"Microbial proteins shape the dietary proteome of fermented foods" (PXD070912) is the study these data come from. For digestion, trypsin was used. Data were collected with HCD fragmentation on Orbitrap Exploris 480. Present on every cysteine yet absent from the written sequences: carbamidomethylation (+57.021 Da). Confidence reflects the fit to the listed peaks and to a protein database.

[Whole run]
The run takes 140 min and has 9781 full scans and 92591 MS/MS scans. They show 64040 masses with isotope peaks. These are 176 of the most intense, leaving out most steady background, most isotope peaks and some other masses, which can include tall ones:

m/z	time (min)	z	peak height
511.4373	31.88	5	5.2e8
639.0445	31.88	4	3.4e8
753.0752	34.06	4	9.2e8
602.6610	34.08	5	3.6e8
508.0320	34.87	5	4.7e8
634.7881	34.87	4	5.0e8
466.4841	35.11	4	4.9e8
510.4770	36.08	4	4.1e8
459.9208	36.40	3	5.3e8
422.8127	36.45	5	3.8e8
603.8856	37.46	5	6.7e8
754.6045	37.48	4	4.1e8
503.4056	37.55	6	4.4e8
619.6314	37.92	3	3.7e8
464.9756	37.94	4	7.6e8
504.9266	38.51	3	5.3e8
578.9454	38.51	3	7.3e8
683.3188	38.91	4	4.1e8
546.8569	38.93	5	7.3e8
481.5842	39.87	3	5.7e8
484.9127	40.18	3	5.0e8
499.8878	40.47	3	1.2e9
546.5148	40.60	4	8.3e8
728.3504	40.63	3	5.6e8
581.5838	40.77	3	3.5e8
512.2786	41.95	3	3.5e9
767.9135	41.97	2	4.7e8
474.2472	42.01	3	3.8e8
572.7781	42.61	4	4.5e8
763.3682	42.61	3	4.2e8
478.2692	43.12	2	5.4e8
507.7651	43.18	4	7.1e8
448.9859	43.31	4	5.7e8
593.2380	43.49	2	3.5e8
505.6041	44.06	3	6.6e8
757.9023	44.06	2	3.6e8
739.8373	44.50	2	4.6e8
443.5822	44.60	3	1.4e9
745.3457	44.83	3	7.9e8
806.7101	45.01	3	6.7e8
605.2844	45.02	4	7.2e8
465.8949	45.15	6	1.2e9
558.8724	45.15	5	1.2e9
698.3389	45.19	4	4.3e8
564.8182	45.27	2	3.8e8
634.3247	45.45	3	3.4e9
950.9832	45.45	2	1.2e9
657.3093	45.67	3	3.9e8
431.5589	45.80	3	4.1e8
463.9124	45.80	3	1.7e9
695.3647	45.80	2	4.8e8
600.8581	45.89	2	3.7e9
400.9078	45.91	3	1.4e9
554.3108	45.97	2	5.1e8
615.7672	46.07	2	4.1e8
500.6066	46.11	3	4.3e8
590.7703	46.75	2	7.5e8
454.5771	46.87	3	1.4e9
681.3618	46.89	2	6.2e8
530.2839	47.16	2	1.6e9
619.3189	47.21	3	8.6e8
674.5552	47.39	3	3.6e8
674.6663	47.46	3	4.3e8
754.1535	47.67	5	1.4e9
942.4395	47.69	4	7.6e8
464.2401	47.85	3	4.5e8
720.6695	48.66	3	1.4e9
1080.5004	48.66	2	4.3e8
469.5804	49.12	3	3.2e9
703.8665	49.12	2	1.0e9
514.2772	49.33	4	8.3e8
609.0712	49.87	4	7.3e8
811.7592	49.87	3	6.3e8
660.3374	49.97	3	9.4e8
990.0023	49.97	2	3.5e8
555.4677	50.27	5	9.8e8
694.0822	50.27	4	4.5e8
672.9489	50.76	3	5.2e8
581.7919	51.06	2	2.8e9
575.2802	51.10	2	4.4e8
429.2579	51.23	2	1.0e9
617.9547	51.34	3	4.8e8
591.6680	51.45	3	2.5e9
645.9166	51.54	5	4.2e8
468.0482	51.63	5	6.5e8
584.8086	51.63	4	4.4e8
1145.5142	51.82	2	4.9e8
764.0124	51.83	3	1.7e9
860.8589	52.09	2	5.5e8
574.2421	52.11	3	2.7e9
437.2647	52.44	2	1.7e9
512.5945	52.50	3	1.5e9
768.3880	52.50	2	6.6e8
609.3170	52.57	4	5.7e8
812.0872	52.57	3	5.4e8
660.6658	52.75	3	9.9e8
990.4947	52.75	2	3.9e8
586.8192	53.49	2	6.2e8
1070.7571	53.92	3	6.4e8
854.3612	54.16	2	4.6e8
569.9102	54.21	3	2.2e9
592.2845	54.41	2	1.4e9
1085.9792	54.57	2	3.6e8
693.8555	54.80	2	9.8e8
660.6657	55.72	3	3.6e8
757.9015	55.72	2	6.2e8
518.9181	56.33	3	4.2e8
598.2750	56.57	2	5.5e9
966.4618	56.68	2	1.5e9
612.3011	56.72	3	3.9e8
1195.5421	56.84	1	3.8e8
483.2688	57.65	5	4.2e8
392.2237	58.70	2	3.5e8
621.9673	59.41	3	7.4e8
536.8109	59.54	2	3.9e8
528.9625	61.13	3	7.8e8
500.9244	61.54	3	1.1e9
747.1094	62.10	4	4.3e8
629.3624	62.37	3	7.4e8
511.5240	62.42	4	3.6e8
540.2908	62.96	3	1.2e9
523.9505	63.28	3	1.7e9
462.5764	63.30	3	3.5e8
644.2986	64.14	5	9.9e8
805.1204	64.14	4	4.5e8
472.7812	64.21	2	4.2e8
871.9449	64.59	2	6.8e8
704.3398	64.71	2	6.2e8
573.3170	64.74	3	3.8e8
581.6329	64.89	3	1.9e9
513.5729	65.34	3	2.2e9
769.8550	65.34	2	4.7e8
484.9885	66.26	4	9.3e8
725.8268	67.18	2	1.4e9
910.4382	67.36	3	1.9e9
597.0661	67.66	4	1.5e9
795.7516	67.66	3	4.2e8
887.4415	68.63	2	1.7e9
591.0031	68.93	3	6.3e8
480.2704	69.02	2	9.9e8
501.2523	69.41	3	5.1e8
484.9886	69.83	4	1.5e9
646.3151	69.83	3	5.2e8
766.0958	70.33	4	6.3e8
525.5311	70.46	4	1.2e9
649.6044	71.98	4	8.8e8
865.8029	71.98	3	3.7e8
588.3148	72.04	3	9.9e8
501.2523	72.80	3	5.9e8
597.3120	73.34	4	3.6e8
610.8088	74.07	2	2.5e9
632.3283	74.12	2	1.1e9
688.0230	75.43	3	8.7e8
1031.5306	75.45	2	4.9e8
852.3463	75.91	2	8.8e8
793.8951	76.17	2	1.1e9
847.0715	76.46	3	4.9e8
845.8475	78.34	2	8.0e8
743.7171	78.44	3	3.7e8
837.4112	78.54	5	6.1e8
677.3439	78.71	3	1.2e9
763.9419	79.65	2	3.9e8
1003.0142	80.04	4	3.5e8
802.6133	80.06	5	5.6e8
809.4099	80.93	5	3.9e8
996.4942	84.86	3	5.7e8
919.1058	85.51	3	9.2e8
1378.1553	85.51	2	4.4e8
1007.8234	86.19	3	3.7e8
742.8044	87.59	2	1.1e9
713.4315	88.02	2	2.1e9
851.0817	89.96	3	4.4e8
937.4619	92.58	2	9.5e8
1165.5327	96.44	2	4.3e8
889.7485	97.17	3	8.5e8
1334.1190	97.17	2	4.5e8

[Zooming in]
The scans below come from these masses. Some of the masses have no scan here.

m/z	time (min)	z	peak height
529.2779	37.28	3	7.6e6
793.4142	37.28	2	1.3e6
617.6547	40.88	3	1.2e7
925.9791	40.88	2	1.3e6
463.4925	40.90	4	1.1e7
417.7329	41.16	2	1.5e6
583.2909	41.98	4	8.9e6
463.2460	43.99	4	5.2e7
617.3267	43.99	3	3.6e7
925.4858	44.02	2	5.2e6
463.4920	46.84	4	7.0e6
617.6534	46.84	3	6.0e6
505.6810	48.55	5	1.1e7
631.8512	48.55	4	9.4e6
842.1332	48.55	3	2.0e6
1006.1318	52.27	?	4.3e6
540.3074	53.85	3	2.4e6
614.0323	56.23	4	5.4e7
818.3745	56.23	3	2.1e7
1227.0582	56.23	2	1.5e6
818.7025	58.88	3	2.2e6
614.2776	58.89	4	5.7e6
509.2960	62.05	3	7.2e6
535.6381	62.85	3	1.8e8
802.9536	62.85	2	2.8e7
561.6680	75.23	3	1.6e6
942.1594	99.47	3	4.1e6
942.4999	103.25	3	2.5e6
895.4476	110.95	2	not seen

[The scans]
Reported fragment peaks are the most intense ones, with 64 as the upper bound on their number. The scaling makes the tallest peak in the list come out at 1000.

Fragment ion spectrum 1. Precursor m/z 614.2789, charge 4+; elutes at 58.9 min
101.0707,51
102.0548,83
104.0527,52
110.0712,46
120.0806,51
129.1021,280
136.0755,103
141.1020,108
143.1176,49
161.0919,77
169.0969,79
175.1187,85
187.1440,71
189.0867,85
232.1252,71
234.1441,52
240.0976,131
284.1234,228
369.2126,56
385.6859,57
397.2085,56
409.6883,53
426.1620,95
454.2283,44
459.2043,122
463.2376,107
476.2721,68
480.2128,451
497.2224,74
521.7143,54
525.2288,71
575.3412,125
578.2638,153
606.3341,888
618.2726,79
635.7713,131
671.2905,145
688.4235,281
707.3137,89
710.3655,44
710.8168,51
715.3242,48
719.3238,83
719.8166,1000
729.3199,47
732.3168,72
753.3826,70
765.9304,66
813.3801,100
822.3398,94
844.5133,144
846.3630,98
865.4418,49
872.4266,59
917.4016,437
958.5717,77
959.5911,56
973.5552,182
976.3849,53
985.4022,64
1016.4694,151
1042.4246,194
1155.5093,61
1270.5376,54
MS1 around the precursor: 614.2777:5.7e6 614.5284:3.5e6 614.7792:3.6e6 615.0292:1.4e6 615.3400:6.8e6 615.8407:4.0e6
Best hit: TSDAKDPMAVPADLGYDEN(deam)CKR - 98%
Assigned peaks:
175.1187: y1
232.1252: y3++
707.3137: y5
822.3398: y6
985.4022: y7
1042.4246: y8
521.7143: y8++
1155.5093: y9
1270.5376: y10
635.7713: y10++
671.2905: y11++
719.8166: y12++
480.2128: y12+++
189.0867: b2
618.2726: b6
715.3242: b7
846.3630: b8
917.4016: b9
459.2043: b9++
1016.4694: b10
710.8168: y12-H2O++
161.0919: a2
141.1020: internal PA-CO
169.0969: internal PA
284.1234: internal PAD
397.2085: internal PADL
454.2283: internal PADLG
102.0548: imm E
104.0527: imm M
136.0755: imm Y

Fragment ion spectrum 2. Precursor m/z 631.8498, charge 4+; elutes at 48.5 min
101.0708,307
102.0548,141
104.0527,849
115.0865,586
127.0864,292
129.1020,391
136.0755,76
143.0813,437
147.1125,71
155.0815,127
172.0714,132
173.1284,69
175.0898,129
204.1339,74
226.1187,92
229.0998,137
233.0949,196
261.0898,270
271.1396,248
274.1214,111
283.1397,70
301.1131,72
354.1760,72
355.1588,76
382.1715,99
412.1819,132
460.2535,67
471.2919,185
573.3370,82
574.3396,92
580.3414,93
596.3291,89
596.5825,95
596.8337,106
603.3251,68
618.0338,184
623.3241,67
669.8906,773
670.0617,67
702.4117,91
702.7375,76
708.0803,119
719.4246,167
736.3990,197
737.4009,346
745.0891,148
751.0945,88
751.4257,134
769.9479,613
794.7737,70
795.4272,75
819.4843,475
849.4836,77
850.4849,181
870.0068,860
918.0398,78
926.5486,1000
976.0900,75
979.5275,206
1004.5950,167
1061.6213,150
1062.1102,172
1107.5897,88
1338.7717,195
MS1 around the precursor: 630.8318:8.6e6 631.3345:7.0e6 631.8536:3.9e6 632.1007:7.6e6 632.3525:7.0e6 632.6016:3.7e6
Best hit: AAMENGVLTVTVPKEEQKKPQVK - 99%
Assigned peaks:
147.1125: y1
471.2919: y4
1338.7717: y11
669.8906: y11++
719.4246: y12++
769.9479: y13++
819.4843: y14++
870.0068: y15++
580.3414: y15+++
926.5486: y16++
618.0338: y16+++
976.0900: y17++
1004.5950: y18++
670.0617: y18+++
1061.6213: y19++
708.0803: y19+++
751.0945: y20+++
794.7737: y21+++
596.3291: y21++++
143.0813: b2
274.1214: b3
129.1020: y1-H2O
918.0398: y16-NH3++
115.0865: a2
172.0714: internal NG
226.1187: internal PQ
233.0949: internal ME-CO
261.0898: internal ME
271.1396: internal NGV
301.1131: internal ENG
101.0708: imm Q
102.0548: imm E
104.0527: imm M
596.5825: y21++++ 13C
596.8337: y21++++ 13C2
751.4257: y20+++ 13C

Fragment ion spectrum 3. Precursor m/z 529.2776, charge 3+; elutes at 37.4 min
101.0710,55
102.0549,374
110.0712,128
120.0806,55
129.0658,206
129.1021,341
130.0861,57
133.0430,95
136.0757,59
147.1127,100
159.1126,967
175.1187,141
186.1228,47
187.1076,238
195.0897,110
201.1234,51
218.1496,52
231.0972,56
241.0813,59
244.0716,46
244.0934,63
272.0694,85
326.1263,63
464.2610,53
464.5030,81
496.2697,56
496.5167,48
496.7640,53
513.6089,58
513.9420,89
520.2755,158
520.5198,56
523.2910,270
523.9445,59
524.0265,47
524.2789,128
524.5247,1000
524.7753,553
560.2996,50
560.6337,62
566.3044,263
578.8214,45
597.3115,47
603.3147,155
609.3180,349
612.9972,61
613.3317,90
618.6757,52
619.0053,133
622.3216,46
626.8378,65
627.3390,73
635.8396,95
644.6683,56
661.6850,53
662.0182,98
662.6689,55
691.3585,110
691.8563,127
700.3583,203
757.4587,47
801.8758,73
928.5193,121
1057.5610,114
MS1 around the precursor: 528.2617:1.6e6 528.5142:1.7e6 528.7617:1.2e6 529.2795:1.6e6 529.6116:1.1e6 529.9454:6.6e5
Best hit: SVENVEGNGGPGTIKK - 90%
Assigned peaks:
147.1127: y1
757.4587: y8
928.5193: y10
1057.5610: y11
578.8214: y12++
635.8396: y13++
700.3583: y14++
187.1076: b2
129.1021: y1-H2O
130.0861: y1-NH3
520.2755: y11-H2O++
626.8378: y13-H2O++
691.3585: y14-H2O++
159.1126: a2
102.0549: imm E
627.3390: y13-H2O++ 13C
691.8563: y14-H2O++ 13C

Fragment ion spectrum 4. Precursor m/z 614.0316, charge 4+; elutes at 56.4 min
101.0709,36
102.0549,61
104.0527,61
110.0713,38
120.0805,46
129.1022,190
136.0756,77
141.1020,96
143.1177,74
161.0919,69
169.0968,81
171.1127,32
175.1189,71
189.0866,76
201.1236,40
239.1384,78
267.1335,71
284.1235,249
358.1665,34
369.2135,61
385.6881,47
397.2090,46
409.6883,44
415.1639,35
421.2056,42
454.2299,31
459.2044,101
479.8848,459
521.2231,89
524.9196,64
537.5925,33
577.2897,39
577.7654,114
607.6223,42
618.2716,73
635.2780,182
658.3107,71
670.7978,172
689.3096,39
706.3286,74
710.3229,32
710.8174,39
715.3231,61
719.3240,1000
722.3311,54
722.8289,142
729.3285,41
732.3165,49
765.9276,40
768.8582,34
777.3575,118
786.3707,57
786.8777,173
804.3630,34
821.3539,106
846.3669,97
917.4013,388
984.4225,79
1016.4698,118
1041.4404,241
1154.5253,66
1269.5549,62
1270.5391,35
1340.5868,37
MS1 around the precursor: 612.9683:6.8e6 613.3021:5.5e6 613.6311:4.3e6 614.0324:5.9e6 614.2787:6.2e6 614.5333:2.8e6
Compared with scan 1, this peptide measures about 0.99 Da lighter. Shared peaks include that scan's b2, b6, b7, b8, b9, b9++, b10 and y1. Moved by the same mass, divided by the ion's charge: scan 1's y5 to 706.3286, y6 to 821.3539, y7 to 984.4225, y8 to 1041.4404, y8++ to 521.2231.
Best hit: TSDAKDPMAVPADLGYDENCKR - 99%
Assigned peaks:
175.1189: y1
577.2897: y4
706.3286: y5
821.3539: y6
984.4225: y7
1041.4404: y8
521.2231: y8++
1154.5253: y9
577.7654: y9++
1269.5549: y10
635.2780: y10++
1340.5868: y11
670.7978: y11++
719.3240: y12++
479.8848: y12+++
768.8582: y13++
189.0866: b2
618.2716: b6
715.3231: b7
358.1665: b7++
846.3669: b8
917.4013: b9
459.2044: b9++
1016.4698: b10
710.3229: y12-H2O++
710.8174: y12-NH3++
161.0919: a2
141.1020: internal PA-CO
143.1177: internal AV-CO
169.0968: internal PA
171.1127: internal AV
284.1235: internal PAD
397.2090: internal PADL
415.1639: internal DPMA
454.2299: internal PADLG
102.0549: imm E
104.0527: imm M
136.0756: imm Y

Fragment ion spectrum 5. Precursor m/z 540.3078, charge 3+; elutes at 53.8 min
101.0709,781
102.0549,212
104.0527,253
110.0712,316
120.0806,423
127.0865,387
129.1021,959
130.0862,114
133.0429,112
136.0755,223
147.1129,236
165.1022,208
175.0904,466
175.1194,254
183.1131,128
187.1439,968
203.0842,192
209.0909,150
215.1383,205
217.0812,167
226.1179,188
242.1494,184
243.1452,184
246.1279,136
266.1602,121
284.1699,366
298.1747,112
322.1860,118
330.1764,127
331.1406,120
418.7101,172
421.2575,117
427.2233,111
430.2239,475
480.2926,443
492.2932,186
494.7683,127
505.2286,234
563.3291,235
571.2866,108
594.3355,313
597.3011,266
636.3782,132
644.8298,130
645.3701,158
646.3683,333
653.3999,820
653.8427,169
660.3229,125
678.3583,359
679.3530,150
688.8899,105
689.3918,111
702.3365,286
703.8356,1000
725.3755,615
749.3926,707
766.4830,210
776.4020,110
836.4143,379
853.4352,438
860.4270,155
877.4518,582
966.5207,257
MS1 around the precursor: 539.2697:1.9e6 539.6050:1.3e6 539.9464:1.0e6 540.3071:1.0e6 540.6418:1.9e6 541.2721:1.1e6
Best hit: NKSPLLLQMNPVHK - 99%
Assigned peaks:
147.1129: y1
284.1699: y2
480.2926: y4
594.3355: y5
725.3755: y6
853.4352: y7
966.5207: y8
645.3701: y11++
688.8899: y12++
243.1452: b2
330.1764: b3
653.3999: b6
766.4830: b7
129.1021: y1-H2O
130.0862: y1-NH3
266.1602: y2-H2O
836.4143: y7-NH3
418.7101: y7-NH3++
226.1179: b2-NH3
298.1747: internal SPL
101.0709: imm Q
104.0527: imm M
110.0712: imm H
689.3918: y12++ 13C

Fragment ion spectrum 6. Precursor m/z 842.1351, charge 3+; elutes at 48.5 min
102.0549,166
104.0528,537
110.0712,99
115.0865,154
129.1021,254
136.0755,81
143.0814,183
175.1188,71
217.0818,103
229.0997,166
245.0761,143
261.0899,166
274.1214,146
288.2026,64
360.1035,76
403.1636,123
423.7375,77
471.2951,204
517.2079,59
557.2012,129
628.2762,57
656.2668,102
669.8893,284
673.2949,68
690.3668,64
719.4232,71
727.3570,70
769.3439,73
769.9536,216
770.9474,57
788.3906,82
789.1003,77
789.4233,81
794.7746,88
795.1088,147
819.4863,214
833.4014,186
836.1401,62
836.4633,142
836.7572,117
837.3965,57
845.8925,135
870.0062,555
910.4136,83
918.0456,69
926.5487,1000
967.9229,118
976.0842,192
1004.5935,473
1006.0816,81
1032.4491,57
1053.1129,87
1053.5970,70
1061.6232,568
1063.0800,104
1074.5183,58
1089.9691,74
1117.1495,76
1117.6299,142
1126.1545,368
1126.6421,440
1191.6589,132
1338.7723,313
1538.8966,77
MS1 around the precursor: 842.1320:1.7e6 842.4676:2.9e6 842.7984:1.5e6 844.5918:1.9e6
Same neutral mass as scan 2, at another charge and at about the same time. Recurring here: that scan's y13++, y14++, y15++, y16++, y17++, y18++, y19++ and y21+++.
Best hit: AAMENGVLTVTVPKEEQKKPQVK - 99%
Assigned peaks:
471.2951: y4
1338.7723: y11
669.8893: y11++
719.4232: y12++
1538.8966: y13
769.9536: y13++
819.4863: y14++
870.0062: y15++
926.5487: y16++
976.0842: y17++
1004.5935: y18++
1061.6232: y19++
1191.6589: y21++
794.7746: y21+++
143.0814: b2
274.1214: b3
403.1636: b4
517.2079: b5
673.2949: b7
129.1021: y1-H2O
918.0456: y16-NH3++
1053.1129: y19-NH3++
1117.6299: y20-NH3++
557.2012: b6-NH3
656.2668: b7-NH3
115.0865: a2
836.4633: parent-NH3+++
261.0899: internal ME
102.0549: imm E
104.0528: imm M
795.1088: y21+++ 13C

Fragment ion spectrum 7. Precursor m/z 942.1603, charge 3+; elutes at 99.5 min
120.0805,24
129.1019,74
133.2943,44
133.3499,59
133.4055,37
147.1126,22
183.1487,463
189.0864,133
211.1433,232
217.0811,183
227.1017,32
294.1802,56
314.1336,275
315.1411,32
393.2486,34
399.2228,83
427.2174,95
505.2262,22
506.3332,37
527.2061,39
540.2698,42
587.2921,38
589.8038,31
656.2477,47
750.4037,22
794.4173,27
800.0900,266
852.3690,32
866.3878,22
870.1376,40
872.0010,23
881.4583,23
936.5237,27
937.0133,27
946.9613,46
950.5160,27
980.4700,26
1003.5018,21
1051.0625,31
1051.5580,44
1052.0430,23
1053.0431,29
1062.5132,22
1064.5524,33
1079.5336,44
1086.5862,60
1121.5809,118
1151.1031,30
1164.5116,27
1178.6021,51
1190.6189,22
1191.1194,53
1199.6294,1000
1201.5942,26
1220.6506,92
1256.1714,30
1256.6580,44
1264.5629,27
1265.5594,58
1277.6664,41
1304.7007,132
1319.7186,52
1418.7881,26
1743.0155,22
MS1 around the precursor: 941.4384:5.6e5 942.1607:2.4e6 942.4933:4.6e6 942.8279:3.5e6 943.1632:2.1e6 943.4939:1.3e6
Best hit: SEPIPEANDEPVKVVVGNSLEDIVFK - 99%
Assigned peaks:
147.1126: y1
294.1802: y2
393.2486: y3
506.3332: y4
750.4037: y6
950.5160: y8
1064.5524: y9
1121.5809: y10
1220.6506: y11
1319.7186: y12
1418.7881: y13
1743.0155: y16
872.0010: y16++
936.5237: y17++
1051.0625: y19++
1086.5862: y20++
1151.1031: y21++
1199.6294: y22++
1256.1714: y23++
1304.7007: y24++
870.1376: y24+++
217.0811: b2
314.1336: b3
427.2174: b4
129.1019: y1-H2O
1190.6189: y22-H2O++
1191.1194: y22-NH3++
189.0864: a2
399.2228: a4
183.1487: internal PI-CO
211.1433: internal PI
227.1017: internal EP
527.2061: internal PEAND
656.2477: internal PEANDE
120.0805: imm F
1051.5580: y19++ 13C

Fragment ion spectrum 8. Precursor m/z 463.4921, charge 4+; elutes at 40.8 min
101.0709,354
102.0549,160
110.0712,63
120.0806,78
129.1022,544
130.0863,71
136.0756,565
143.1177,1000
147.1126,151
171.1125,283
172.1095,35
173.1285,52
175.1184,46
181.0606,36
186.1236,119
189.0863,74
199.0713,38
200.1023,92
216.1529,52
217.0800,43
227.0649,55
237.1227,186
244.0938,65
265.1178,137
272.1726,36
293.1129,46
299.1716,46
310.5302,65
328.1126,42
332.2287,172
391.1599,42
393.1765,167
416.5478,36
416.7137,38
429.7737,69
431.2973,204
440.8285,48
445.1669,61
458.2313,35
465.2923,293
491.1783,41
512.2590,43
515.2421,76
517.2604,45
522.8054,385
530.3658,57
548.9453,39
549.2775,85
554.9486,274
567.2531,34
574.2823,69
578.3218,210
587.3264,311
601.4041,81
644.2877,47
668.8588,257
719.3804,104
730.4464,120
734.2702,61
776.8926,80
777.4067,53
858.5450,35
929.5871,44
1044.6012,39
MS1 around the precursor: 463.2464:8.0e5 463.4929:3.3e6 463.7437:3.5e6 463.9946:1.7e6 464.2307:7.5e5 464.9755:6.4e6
Best hit: AVQDTYEN(deam)AKEAVVGKK - 99%
Assigned peaks:
147.1126: y1
332.2287: y3
431.2973: y4
216.1529: y4++
530.3658: y5
601.4041: y6
730.4464: y7
858.5450: y8
429.7737: y8++
465.2923: y9++
310.5302: y9+++
1044.6012: y10
522.8054: y10++
587.3264: y11++
668.8588: y12++
719.3804: y13++
776.8926: y14++
171.1125: b2
299.1716: b3
515.2421: b5
129.1022: y1-H2O
130.0863: y1-NH3
578.3218: y11-H2O++
143.1177: a2
186.1236: internal GK
189.0863: internal DT-CO
199.0713: internal DT-H2O
217.0800: internal DT
237.1227: internal TY-CO
244.0938: internal QD
265.1178: internal TY
293.1129: internal YE
101.0709: imm Q
102.0549: imm E
136.0756: imm Y

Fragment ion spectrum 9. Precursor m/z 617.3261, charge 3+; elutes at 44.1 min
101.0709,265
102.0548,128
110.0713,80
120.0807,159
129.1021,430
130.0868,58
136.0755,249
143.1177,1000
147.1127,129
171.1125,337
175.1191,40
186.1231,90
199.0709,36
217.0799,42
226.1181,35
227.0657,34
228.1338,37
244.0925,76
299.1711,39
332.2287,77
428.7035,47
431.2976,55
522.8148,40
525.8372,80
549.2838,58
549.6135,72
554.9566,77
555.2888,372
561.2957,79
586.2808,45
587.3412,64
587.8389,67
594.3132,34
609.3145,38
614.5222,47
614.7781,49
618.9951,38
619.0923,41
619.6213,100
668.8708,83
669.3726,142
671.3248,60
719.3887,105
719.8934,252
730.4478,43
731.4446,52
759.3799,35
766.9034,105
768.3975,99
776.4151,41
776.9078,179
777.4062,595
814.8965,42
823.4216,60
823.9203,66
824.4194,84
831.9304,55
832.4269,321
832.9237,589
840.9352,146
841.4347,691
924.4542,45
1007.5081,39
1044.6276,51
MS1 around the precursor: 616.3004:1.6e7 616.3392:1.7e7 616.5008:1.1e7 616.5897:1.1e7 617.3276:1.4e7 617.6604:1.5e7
Relative to scan 8, this peptide measures about 0.98 Da lighter. Recurring here: scan 8's b2, b3, y1, y3, y4 and y7.
Best hit: AVQDTYENAKEAVVGKK - 90%
Assigned peaks:
147.1127: y1
332.2287: y3
431.2976: y4
730.4478: y7
171.1125: b2
299.1711: b3
129.1021: y1-H2O
130.0868: y1-NH3
143.1177: a2
101.0709: imm Q
102.0548: imm E
136.0755: imm Y

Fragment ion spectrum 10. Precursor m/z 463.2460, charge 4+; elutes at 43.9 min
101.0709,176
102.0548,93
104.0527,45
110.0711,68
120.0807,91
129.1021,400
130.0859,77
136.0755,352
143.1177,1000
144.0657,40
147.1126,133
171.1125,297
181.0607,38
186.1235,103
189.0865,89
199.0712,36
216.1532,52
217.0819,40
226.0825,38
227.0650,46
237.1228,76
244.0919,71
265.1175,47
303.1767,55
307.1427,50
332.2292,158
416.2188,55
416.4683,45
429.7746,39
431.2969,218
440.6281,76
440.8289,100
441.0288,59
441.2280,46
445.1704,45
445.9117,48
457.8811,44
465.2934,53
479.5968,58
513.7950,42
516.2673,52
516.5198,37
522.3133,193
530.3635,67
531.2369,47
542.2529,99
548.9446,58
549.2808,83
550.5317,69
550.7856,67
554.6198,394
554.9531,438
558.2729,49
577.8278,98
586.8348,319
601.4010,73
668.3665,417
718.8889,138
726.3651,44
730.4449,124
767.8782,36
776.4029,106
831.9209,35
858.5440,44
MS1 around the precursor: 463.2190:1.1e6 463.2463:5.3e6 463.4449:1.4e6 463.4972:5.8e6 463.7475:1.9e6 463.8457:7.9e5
The same neutral mass as scan 9, in a different charge state and at about the same time. Recurring here: scan 9's b2, y1, y3, y4 and y7.
Best hit: AVQDTYENAKEAVVGKK - 99%
Assigned peaks:
147.1126: y1
332.2292: y3
431.2969: y4
216.1532: y4++
530.3635: y5
601.4010: y6
730.4449: y7
858.5440: y8
429.7746: y8++
465.2934: y9++
522.3133: y10++
586.8348: y11++
668.3665: y12++
445.9117: y12+++
718.8889: y13++
479.5968: y13+++
776.4029: y14++
171.1125: b2
129.1021: y1-H2O
130.0859: y1-NH3
513.7950: y10-NH3++
577.8278: y11-H2O++
831.9209: y15-NH3++
143.1177: a2
186.1235: internal GK
189.0865: internal DT-CO
199.0712: internal DT-H2O
217.0819: internal DT
237.1228: internal TY-CO
244.0919: internal QD
265.1175: internal TY
101.0709: imm Q
102.0548: imm E
136.0755: imm Y

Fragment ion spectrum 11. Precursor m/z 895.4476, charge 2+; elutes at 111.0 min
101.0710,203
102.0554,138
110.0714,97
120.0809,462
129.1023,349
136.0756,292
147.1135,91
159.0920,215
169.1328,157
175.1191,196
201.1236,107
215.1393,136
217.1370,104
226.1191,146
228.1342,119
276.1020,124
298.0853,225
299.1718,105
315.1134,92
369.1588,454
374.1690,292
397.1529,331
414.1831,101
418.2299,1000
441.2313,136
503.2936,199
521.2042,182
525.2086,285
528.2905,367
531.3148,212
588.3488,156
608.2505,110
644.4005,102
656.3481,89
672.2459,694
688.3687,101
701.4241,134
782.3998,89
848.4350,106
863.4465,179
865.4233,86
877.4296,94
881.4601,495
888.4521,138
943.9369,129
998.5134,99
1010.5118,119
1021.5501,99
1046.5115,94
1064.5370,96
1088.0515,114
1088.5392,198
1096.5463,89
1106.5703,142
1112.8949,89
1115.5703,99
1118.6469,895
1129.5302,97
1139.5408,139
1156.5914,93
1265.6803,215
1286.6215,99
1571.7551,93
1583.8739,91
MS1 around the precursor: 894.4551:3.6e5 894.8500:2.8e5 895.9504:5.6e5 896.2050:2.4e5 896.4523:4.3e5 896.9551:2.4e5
Best hit: no reliable match

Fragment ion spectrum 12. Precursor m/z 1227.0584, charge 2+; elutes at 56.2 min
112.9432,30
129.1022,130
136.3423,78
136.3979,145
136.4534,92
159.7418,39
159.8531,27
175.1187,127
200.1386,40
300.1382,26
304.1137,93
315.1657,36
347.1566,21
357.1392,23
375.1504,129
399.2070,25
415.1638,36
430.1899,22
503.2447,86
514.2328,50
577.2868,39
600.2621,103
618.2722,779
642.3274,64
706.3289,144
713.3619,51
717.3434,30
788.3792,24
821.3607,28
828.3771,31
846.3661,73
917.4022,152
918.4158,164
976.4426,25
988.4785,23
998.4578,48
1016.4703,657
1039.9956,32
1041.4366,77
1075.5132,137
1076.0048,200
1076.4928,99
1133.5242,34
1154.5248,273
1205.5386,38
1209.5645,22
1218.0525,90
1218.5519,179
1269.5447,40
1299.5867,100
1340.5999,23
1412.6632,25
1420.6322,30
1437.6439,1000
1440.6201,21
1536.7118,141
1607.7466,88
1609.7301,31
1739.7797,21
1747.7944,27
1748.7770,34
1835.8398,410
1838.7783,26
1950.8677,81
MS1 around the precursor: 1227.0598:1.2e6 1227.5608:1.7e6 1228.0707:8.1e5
Same neutral mass as scan 4, in a different charge state and at about the same time. Recurring here: scan 4's y1, y4, y5, y6, y8, y9, y10 and y11.
Best hit: TSDAKDPMAVPADLGYDENCKR - 99%
Assigned peaks:
175.1187: y1
577.2868: y4
706.3289: y5
821.3607: y6
1041.4366: y8
1154.5248: y9
1269.5447: y10
1340.5999: y11
1437.6439: y12
1536.7118: y13
1607.7466: y14
1835.8398: y16
918.4158: y16++
1950.8677: y17
304.1137: b3
375.1504: b4
503.2447: b5
618.2722: b6
846.3661: b8
917.4022: b9
1016.4703: b10
1299.5867: b13
1412.6632: b14
1747.7944: b17
357.1392: b4-H2O
600.2621: b6-H2O
998.4578: b10-H2O
347.1566: a4
988.4785: a10
1218.0525: parent-H2O++
1218.5519: parent-NH3++
200.1386: internal AK
300.1382: internal PMA
315.1657: internal DAK
399.2070: internal PMAV
415.1638: internal DPMA
430.1899: internal DAKD

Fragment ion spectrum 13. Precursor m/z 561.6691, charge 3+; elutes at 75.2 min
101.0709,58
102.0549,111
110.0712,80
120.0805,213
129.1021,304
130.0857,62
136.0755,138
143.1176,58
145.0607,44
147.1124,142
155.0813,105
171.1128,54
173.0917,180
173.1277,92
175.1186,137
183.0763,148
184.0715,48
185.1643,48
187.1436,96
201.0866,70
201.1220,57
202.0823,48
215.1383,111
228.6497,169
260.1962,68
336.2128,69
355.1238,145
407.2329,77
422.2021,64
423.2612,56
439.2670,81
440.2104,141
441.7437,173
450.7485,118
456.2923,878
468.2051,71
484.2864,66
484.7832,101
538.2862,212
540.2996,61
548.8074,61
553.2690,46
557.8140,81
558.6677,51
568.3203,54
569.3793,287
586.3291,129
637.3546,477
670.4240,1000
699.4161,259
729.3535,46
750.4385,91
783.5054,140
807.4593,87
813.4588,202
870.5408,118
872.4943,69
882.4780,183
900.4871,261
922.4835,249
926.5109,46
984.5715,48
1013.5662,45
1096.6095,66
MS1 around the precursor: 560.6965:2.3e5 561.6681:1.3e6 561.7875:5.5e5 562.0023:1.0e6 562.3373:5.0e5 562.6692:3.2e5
Best hit: AGRISTLNSLTLPALR - 99%
Assigned peaks:
175.1186: y1
456.2923: y4
228.6497: y4++
569.3793: y5
670.4240: y6
783.5054: y7
870.5408: y8
984.5715: y9
586.3291: b6
699.4161: b7
813.4588: b8
407.2329: b8++
900.4871: b9
450.7485: b9++
1013.5662: b10
557.8140: b11++
439.2670: y4-NH3
484.2864: y9-NH3++
568.3203: b6-H2O
882.4780: b9-H2O
441.7437: b9-H2O++
1096.6095: b11-H2O
548.8074: b11-H2O++
101.0709: a2
872.4943: a9
173.1277: internal IS-CO
184.0715: internal NS-H2O
187.1436: internal TL-CO
201.1220: internal IS
202.0823: internal NS
215.1383: internal TL
Further peaks fit a co-eluting peptide: EADGIVDYLK/2 at m/z 561.79, with y1 147.1124, b2 201.0866, y2 260.1962, y3 423.2612, y4 538.2862, y5 637.3546, y6 750.4385, y7 807.4593, y8 922.4835

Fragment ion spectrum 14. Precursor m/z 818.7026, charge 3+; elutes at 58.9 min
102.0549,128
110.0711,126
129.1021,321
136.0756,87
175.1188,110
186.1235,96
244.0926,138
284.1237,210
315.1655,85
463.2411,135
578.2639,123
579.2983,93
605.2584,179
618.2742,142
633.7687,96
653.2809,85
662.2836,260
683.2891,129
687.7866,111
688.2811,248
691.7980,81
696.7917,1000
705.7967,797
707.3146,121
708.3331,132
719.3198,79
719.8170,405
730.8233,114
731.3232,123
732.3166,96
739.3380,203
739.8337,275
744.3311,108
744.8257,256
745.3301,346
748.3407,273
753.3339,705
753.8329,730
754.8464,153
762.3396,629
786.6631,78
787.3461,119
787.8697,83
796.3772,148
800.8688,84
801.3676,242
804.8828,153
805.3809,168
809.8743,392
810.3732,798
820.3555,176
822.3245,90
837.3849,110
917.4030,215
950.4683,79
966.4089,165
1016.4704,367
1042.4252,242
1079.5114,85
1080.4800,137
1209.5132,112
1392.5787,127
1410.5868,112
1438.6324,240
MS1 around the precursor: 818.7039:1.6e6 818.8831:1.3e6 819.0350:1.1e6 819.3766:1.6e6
The same neutral mass as scan 1, at another charge and at about the same time. Shared peaks include scan 1's b6, b9, b10, y1, y5, y8 and y12++.
Best hit: TSDAKDPMAVPADLGYDEN(deam)CKR - 90%
Assigned peaks:
175.1188: y1
463.2411: y3
707.3146: y5
1042.4252: y8
1438.6324: y12
719.8170: y12++
618.2742: b6
917.4030: b9
1016.4704: b10
662.2836: y11-H2O++
102.0549: imm E
136.0756: imm Y

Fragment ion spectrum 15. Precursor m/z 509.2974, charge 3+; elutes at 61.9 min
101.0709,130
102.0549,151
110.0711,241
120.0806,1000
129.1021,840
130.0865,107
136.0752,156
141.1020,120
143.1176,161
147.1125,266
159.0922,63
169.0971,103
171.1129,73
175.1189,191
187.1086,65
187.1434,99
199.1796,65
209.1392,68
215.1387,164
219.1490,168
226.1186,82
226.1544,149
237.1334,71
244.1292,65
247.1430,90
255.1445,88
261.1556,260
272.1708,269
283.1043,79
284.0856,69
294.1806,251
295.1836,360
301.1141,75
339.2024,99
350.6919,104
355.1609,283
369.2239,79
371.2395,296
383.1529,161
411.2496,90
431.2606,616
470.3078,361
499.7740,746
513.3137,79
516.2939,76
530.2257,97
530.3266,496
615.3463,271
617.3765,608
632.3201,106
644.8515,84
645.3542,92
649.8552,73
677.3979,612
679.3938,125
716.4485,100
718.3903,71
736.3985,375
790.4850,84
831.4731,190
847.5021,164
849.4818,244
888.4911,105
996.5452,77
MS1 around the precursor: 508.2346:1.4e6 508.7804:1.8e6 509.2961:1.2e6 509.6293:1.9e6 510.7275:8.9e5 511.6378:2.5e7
Best hit: APKPPSTGLFVGLNK - 99%
Assigned peaks:
147.1125: y1
261.1556: y2
431.2606: y4
530.3266: y5
677.3979: y6
339.2024: y6++
790.4850: y7
847.5021: y8
615.3463: y12++
679.3938: y13++
169.0971: b2
736.3985: b8
849.4818: b9
996.5452: b10
129.1021: y1-H2O
130.0865: y1-NH3
244.1292: y2-NH3
718.3903: b8-H2O
831.4731: b9-H2O
141.1020: a2
143.1176: internal GL-CO
171.1129: internal GL
219.1490: internal FV-CO
226.1544: internal PK
247.1430: internal FV
120.0806: imm F
Further peaks fit a co-eluting peptide: QGDVFVVPR/2 at m/z 508.78, with y1 175.1189, y2 272.1708, b3 301.1141, y3 371.2395, y4 470.3078, y5 617.3765, y6 716.4485, y8 888.4911

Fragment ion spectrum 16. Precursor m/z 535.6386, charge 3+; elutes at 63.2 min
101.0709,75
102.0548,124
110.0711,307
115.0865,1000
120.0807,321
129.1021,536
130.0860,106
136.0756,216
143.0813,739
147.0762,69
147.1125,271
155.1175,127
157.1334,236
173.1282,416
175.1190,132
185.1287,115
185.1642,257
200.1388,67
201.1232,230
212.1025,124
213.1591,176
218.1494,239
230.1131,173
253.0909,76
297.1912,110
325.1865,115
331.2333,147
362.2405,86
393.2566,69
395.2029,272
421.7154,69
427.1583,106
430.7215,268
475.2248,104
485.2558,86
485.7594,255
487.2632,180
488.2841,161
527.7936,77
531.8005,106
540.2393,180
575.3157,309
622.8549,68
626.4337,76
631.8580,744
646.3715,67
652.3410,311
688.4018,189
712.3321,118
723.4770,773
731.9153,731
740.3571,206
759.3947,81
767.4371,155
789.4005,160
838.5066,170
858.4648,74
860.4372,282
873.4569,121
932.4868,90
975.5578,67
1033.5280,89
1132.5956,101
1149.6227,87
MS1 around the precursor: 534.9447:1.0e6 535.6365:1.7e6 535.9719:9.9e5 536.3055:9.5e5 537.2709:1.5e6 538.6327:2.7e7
Best hit: AASILSSHDPPVVLAK - 99%
Assigned peaks:
147.1125: y1
218.1494: y2
331.2333: y3
723.4770: y7
362.2405: y7++
838.5066: y8
975.5578: y9
488.2841: y9++
531.8005: y10++
1149.6227: y11
575.3157: y11++
631.8580: y12++
688.4018: y13++
731.9153: y14++
767.4371: y15++
143.0813: b2
230.1131: b3
129.1021: y1-H2O
130.0860: y1-NH3
200.1388: y2-H2O
201.1232: y2-NH3
1132.5956: y11-NH3
622.8549: y12-H2O++
212.1025: b3-H2O
325.1865: b4-H2O
115.0865: a2
157.1334: internal LA-CO
185.1287: internal LA
185.1642: internal VL-CO
213.1591: internal VL
253.0909: internal HD
427.1583: internal SSHD
110.0711: imm H

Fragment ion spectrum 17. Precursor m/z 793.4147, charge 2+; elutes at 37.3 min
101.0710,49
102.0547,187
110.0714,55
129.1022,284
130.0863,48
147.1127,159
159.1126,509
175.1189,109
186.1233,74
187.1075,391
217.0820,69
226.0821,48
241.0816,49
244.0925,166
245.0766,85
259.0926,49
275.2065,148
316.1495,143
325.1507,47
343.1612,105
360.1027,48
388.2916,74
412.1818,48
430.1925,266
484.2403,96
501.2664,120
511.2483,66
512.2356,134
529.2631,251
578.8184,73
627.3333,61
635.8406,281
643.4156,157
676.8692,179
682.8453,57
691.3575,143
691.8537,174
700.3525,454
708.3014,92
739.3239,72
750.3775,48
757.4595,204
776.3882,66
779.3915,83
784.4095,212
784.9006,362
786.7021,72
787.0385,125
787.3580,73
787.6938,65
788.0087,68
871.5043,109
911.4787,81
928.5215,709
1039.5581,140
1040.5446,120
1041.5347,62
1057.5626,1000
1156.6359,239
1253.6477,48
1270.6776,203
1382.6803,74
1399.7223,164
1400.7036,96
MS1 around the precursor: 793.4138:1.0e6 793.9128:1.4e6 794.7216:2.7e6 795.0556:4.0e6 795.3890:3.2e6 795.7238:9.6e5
Same neutral mass as scan 3, in a different charge state and at about the same time. Shared peaks include scan 3's b2, y1, y8, y10, y11, y12++, y13++ and y14++.
Best hit: SVENVEGNGGPGTIKK - 99%
Assigned peaks:
147.1127: y1
275.2065: y2
388.2916: y3
643.4156: y6
757.4595: y8
871.5043: y9
928.5215: y10
1057.5626: y11
1156.6359: y12
578.8184: y12++
1270.6776: y13
635.8406: y13++
1399.7223: y14
700.3525: y14++
187.1075: b2
316.1495: b3
430.1925: b4
529.2631: b5
129.1022: y1-H2O
130.0863: y1-NH3
1039.5581: y11-H2O
1040.5446: y11-NH3
1253.6477: y13-NH3
627.3333: y13-NH3++
1382.6803: y14-NH3
691.3575: y14-H2O++
691.8537: y14-NH3++
412.1818: b4-H2O
511.2483: b5-H2O
512.2356: b5-NH3
159.1126: a2
501.2664: a5
784.4095: parent-H2O++
784.9006: parent-NH3++
226.0821: internal EN-H2O
244.0925: internal EN
325.1507: internal VEN-H2O
343.1612: internal VEN
102.0547: imm E

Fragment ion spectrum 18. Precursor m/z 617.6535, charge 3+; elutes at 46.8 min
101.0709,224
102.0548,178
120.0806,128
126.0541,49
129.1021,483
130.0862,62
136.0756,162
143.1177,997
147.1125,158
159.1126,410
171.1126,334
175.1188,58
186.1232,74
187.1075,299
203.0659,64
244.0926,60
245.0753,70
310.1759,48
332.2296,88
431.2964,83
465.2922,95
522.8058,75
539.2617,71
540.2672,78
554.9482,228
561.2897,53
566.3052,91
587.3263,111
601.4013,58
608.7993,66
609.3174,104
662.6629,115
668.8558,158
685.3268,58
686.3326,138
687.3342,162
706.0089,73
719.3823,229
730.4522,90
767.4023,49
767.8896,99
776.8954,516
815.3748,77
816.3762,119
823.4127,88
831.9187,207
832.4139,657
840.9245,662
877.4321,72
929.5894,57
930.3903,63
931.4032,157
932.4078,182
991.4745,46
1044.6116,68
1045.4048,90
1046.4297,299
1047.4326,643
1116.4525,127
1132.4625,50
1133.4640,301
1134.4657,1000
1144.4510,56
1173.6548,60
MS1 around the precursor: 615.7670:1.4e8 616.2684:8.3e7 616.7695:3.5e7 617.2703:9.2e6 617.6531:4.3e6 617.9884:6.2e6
The same neutral mass as scan 8, in a different charge state, but 6 min later. The peaks in common include scan 8's y7, y9++, y10, y10++, y11++, y12++, y13++ and y14++.
Best hit: AVQDTYEN(deam)AKEAVVGKK - 99%
Assigned peaks:
147.1125: y1
332.2296: y3
431.2964: y4
601.4013: y6
730.4522: y7
465.2922: y9++
1044.6116: y10
522.8058: y10++
1173.6548: y11
587.3263: y11++
668.8558: y12++
719.3823: y13++
776.8954: y14++
840.9245: y15++
171.1126: b2
129.1021: y1-H2O
130.0862: y1-NH3
767.8896: y14-H2O++
831.9187: y15-H2O++
832.4139: y15-NH3++
143.1177: a2
186.1232: internal GK
244.0926: internal QD
245.0753: internal EN(deam)
101.0709: imm Q
102.0548: imm E
136.0756: imm Y

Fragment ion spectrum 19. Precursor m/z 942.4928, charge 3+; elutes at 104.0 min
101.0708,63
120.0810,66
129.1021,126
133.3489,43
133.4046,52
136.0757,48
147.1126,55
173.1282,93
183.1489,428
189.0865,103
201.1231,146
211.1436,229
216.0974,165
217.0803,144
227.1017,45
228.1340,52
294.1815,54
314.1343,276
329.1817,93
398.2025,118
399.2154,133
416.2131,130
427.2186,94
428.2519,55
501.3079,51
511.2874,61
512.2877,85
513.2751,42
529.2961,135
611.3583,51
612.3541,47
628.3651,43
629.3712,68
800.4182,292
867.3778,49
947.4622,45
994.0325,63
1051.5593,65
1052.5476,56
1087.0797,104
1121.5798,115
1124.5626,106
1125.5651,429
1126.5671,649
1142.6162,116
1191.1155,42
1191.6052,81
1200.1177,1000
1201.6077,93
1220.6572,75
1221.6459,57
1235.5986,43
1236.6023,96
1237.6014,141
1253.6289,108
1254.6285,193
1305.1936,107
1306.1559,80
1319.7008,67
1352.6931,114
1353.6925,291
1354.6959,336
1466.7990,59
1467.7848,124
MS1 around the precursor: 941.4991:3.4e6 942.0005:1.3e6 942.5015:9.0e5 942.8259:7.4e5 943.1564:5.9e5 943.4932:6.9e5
Relative to scan 7, this peptide measures about 1.00 Da heavier. Shared peaks include that scan's b2, b3, b4, y1, y2, y10, y11 and y12. Moved by the same mass, divided by the ion's charge: scan 7's y19++ to 1051.5593, y20++ to 1087.0797, y22++ to 1200.1177, y24++ to 1305.1936.
Best hit: SEPIPEAN(deam)DEPVKVVVGNSLEDIVFK - 85%
Assigned peaks:
147.1126: y1
294.1815: y2
1121.5798: y10
1220.6572: y11
1319.7008: y12
994.0325: y18++
1051.5593: y19++
1087.0797: y20++
1200.1177: y22++
1305.1936: y24++
217.0803: b2
314.1343: b3
427.2186: b4
129.1021: y1-H2O
1191.1155: y22-H2O++
1191.6052: y22-NH3++
189.0865: a2
120.0810: imm F

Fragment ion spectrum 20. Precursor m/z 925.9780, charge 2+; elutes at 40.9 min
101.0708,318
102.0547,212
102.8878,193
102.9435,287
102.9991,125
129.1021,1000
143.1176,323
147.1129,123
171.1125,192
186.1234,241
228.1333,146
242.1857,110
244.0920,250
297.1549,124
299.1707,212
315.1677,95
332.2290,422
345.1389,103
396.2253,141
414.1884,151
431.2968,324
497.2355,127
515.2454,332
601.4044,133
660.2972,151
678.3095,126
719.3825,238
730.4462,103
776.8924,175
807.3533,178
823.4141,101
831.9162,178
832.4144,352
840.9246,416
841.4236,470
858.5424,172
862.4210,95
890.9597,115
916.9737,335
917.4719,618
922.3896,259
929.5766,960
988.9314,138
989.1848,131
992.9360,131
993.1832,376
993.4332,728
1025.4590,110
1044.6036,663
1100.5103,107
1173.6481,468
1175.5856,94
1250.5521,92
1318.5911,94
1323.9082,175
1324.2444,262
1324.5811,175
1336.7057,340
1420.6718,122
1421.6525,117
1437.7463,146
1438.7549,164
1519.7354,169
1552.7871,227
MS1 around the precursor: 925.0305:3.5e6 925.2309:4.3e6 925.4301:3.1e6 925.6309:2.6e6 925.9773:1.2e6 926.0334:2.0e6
The same neutral mass as scan 8, in a different charge state and at about the same time. Shared peaks include that scan's y3, y4, y6, y7, y8, y10, y13++ and y14++.
Best hit: AVQDTYEN(deam)AKEAVVGKK - 99%
Assigned peaks:
147.1129: y1
332.2290: y3
431.2968: y4
601.4044: y6
730.4462: y7
858.5424: y8
929.5766: y9
1044.6036: y10
1173.6481: y11
1336.7057: y12
1437.7463: y13
719.3825: y13++
1552.7871: y14
776.8924: y14++
840.9246: y15++
171.1125: b2
299.1707: b3
515.2454: b5
678.3095: b6
807.3533: b7
1250.5521: b11
1420.6718: b13
1519.7354: b14
129.1021: y1-H2O
831.9162: y15-H2O++
832.4144: y15-NH3++
497.2355: b5-H2O
660.2972: b6-H2O
143.1176: a2
916.9737: parent-H2O++
917.4719: parent-NH3++
186.1234: internal GK
228.1333: internal VQ
244.0920: internal QD
315.1677: internal N(deam)AK
345.1389: internal QDT
101.0708: imm Q
102.0547: imm E
841.4236: y15++ 13C
1438.7549: y13 13C

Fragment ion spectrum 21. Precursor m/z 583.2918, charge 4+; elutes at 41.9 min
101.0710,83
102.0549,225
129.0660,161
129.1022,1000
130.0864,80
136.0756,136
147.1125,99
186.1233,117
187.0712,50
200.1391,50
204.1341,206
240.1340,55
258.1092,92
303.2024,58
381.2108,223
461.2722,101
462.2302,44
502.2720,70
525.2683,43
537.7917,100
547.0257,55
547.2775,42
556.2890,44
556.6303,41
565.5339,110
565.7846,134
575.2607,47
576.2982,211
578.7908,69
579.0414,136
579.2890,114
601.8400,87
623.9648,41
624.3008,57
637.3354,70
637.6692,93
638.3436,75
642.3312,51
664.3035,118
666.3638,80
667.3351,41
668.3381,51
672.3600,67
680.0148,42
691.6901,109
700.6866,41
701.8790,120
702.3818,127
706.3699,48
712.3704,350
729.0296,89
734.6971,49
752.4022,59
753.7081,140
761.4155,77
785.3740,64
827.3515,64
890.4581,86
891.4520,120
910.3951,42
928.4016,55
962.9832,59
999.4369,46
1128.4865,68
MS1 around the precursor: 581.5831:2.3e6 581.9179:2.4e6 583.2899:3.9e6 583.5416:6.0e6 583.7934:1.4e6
Best hit: AGEYKDYTAEKAIEGKDSAVGK - 99%
Assigned peaks:
147.1125: y1
204.1341: y2
303.2024: y3
461.2722: y5
576.2982: y6
761.4155: y8
381.2108: y8++
890.4581: y9
502.2720: y10++
537.7917: y11++
601.8400: y12++
666.3638: y13++
701.8790: y14++
752.4022: y15++
556.2890: y16+++
891.4520: y17++
637.3354: y18+++
691.6901: y19+++
734.6971: y20+++
753.7081: y21+++
565.5339: y21++++
129.0660: b2
258.1092: b3
827.3515: b7
928.4016: b8
999.4369: b9
1128.4865: b10
785.3740: b14++
623.9648: b17+++
129.1022: y1-H2O
130.0864: y1-NH3
186.1233: y2-H2O
910.3951: b8-H2O
101.0710: a2
578.7908: parent-H2O++++
579.0414: parent-NH3++++
187.0712: internal GE
200.1391: internal KA
102.0549: imm E
136.0756: imm Y
565.7846: y21++++ 13C
579.2890: parent-NH3++++ 13C
624.3008: b17+++ 13C
637.6692: y18+++ 13C
702.3818: y14++ 13C

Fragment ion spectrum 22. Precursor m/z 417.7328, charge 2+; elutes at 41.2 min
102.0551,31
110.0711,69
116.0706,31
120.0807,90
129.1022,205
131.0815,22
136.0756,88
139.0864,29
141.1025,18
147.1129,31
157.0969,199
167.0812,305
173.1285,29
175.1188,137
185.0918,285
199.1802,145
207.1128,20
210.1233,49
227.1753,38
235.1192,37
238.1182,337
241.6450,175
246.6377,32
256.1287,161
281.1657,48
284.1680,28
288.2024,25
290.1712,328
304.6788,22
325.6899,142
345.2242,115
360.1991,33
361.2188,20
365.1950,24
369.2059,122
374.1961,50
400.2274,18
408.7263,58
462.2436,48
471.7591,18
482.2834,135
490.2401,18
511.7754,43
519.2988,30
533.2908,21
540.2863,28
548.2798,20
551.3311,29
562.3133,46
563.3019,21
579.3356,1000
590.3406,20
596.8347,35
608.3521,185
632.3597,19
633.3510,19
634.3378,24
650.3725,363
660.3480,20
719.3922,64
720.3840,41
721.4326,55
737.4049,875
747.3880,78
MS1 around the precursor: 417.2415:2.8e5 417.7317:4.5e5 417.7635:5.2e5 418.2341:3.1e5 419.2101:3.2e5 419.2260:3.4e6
Best hit: PSAPHGLR - 99%
Assigned peaks:
175.1188: y1
288.2024: y2
345.2242: y3
482.2834: y4
241.6450: y4++
579.3356: y5
290.1712: y5++
650.3725: y6
325.6899: y6++
737.4049: y7
369.2059: y7++
185.0918: b2
256.1287: b3
490.2401: b5
660.3480: b7
562.3133: y5-NH3
633.3510: y6-NH3
719.3922: y7-H2O
720.3840: y7-NH3
360.1991: y7-H2O++
167.0812: b2-H2O
238.1182: b3-H2O
157.0969: a2
462.2436: a5
408.7263: parent-H2O++
235.1192: internal PH
110.0711: imm H

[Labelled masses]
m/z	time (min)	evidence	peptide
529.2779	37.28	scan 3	SVENVEGNGGPGTIKK
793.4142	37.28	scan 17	SVENVEGNGGPGTIKK
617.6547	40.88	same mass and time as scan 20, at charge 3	AVQDTYEN(deam)AKEAVVGKK
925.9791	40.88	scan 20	AVQDTYEN(deam)AKEAVVGKK
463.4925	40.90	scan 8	AVQDTYEN(deam)AKEAVVGKK
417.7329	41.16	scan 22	PSAPHGLR
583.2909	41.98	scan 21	AGEYKDYTAEKAIEGKDSAVGK
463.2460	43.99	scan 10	AVQDTYENAKEAVVGKK
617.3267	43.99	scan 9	AVQDTYENAKEAVVGKK
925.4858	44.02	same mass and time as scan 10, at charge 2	AVQDTYENAKEAVVGKK
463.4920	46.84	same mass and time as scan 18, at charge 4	AVQDTYEN(deam)AKEAVVGKK
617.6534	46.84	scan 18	AVQDTYEN(deam)AKEAVVGKK
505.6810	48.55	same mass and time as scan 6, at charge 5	AAMENGVLTVTVPKEEQKKPQVK
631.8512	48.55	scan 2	AAMENGVLTVTVPKEEQKKPQVK
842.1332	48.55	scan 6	AAMENGVLTVTVPKEEQKKPQVK
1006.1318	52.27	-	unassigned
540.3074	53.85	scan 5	NKSPLLLQMNPVHK
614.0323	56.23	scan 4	TSDAKDPMAVPADLGYDENCKR
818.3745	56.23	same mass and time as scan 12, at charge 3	TSDAKDPMAVPADLGYDENCKR
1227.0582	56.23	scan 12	TSDAKDPMAVPADLGYDENCKR
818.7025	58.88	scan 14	TSDAKDPMAVPADLGYDEN(deam)CKR
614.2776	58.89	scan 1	TSDAKDPMAVPADLGYDEN(deam)CKR
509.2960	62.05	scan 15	APKPPSTGLFVGLNK
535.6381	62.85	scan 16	AASILSSHDPPVVLAK
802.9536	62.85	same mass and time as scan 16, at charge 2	AASILSSHDPPVVLAK
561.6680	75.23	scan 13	AGRISTLNSLTLPALR
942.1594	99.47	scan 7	SEPIPEANDEPVKVVVGNSLEDIVFK
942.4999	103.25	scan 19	SEPIPEAN(deam)DEPVKVVVGNSLEDIVFK
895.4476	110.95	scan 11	unassigned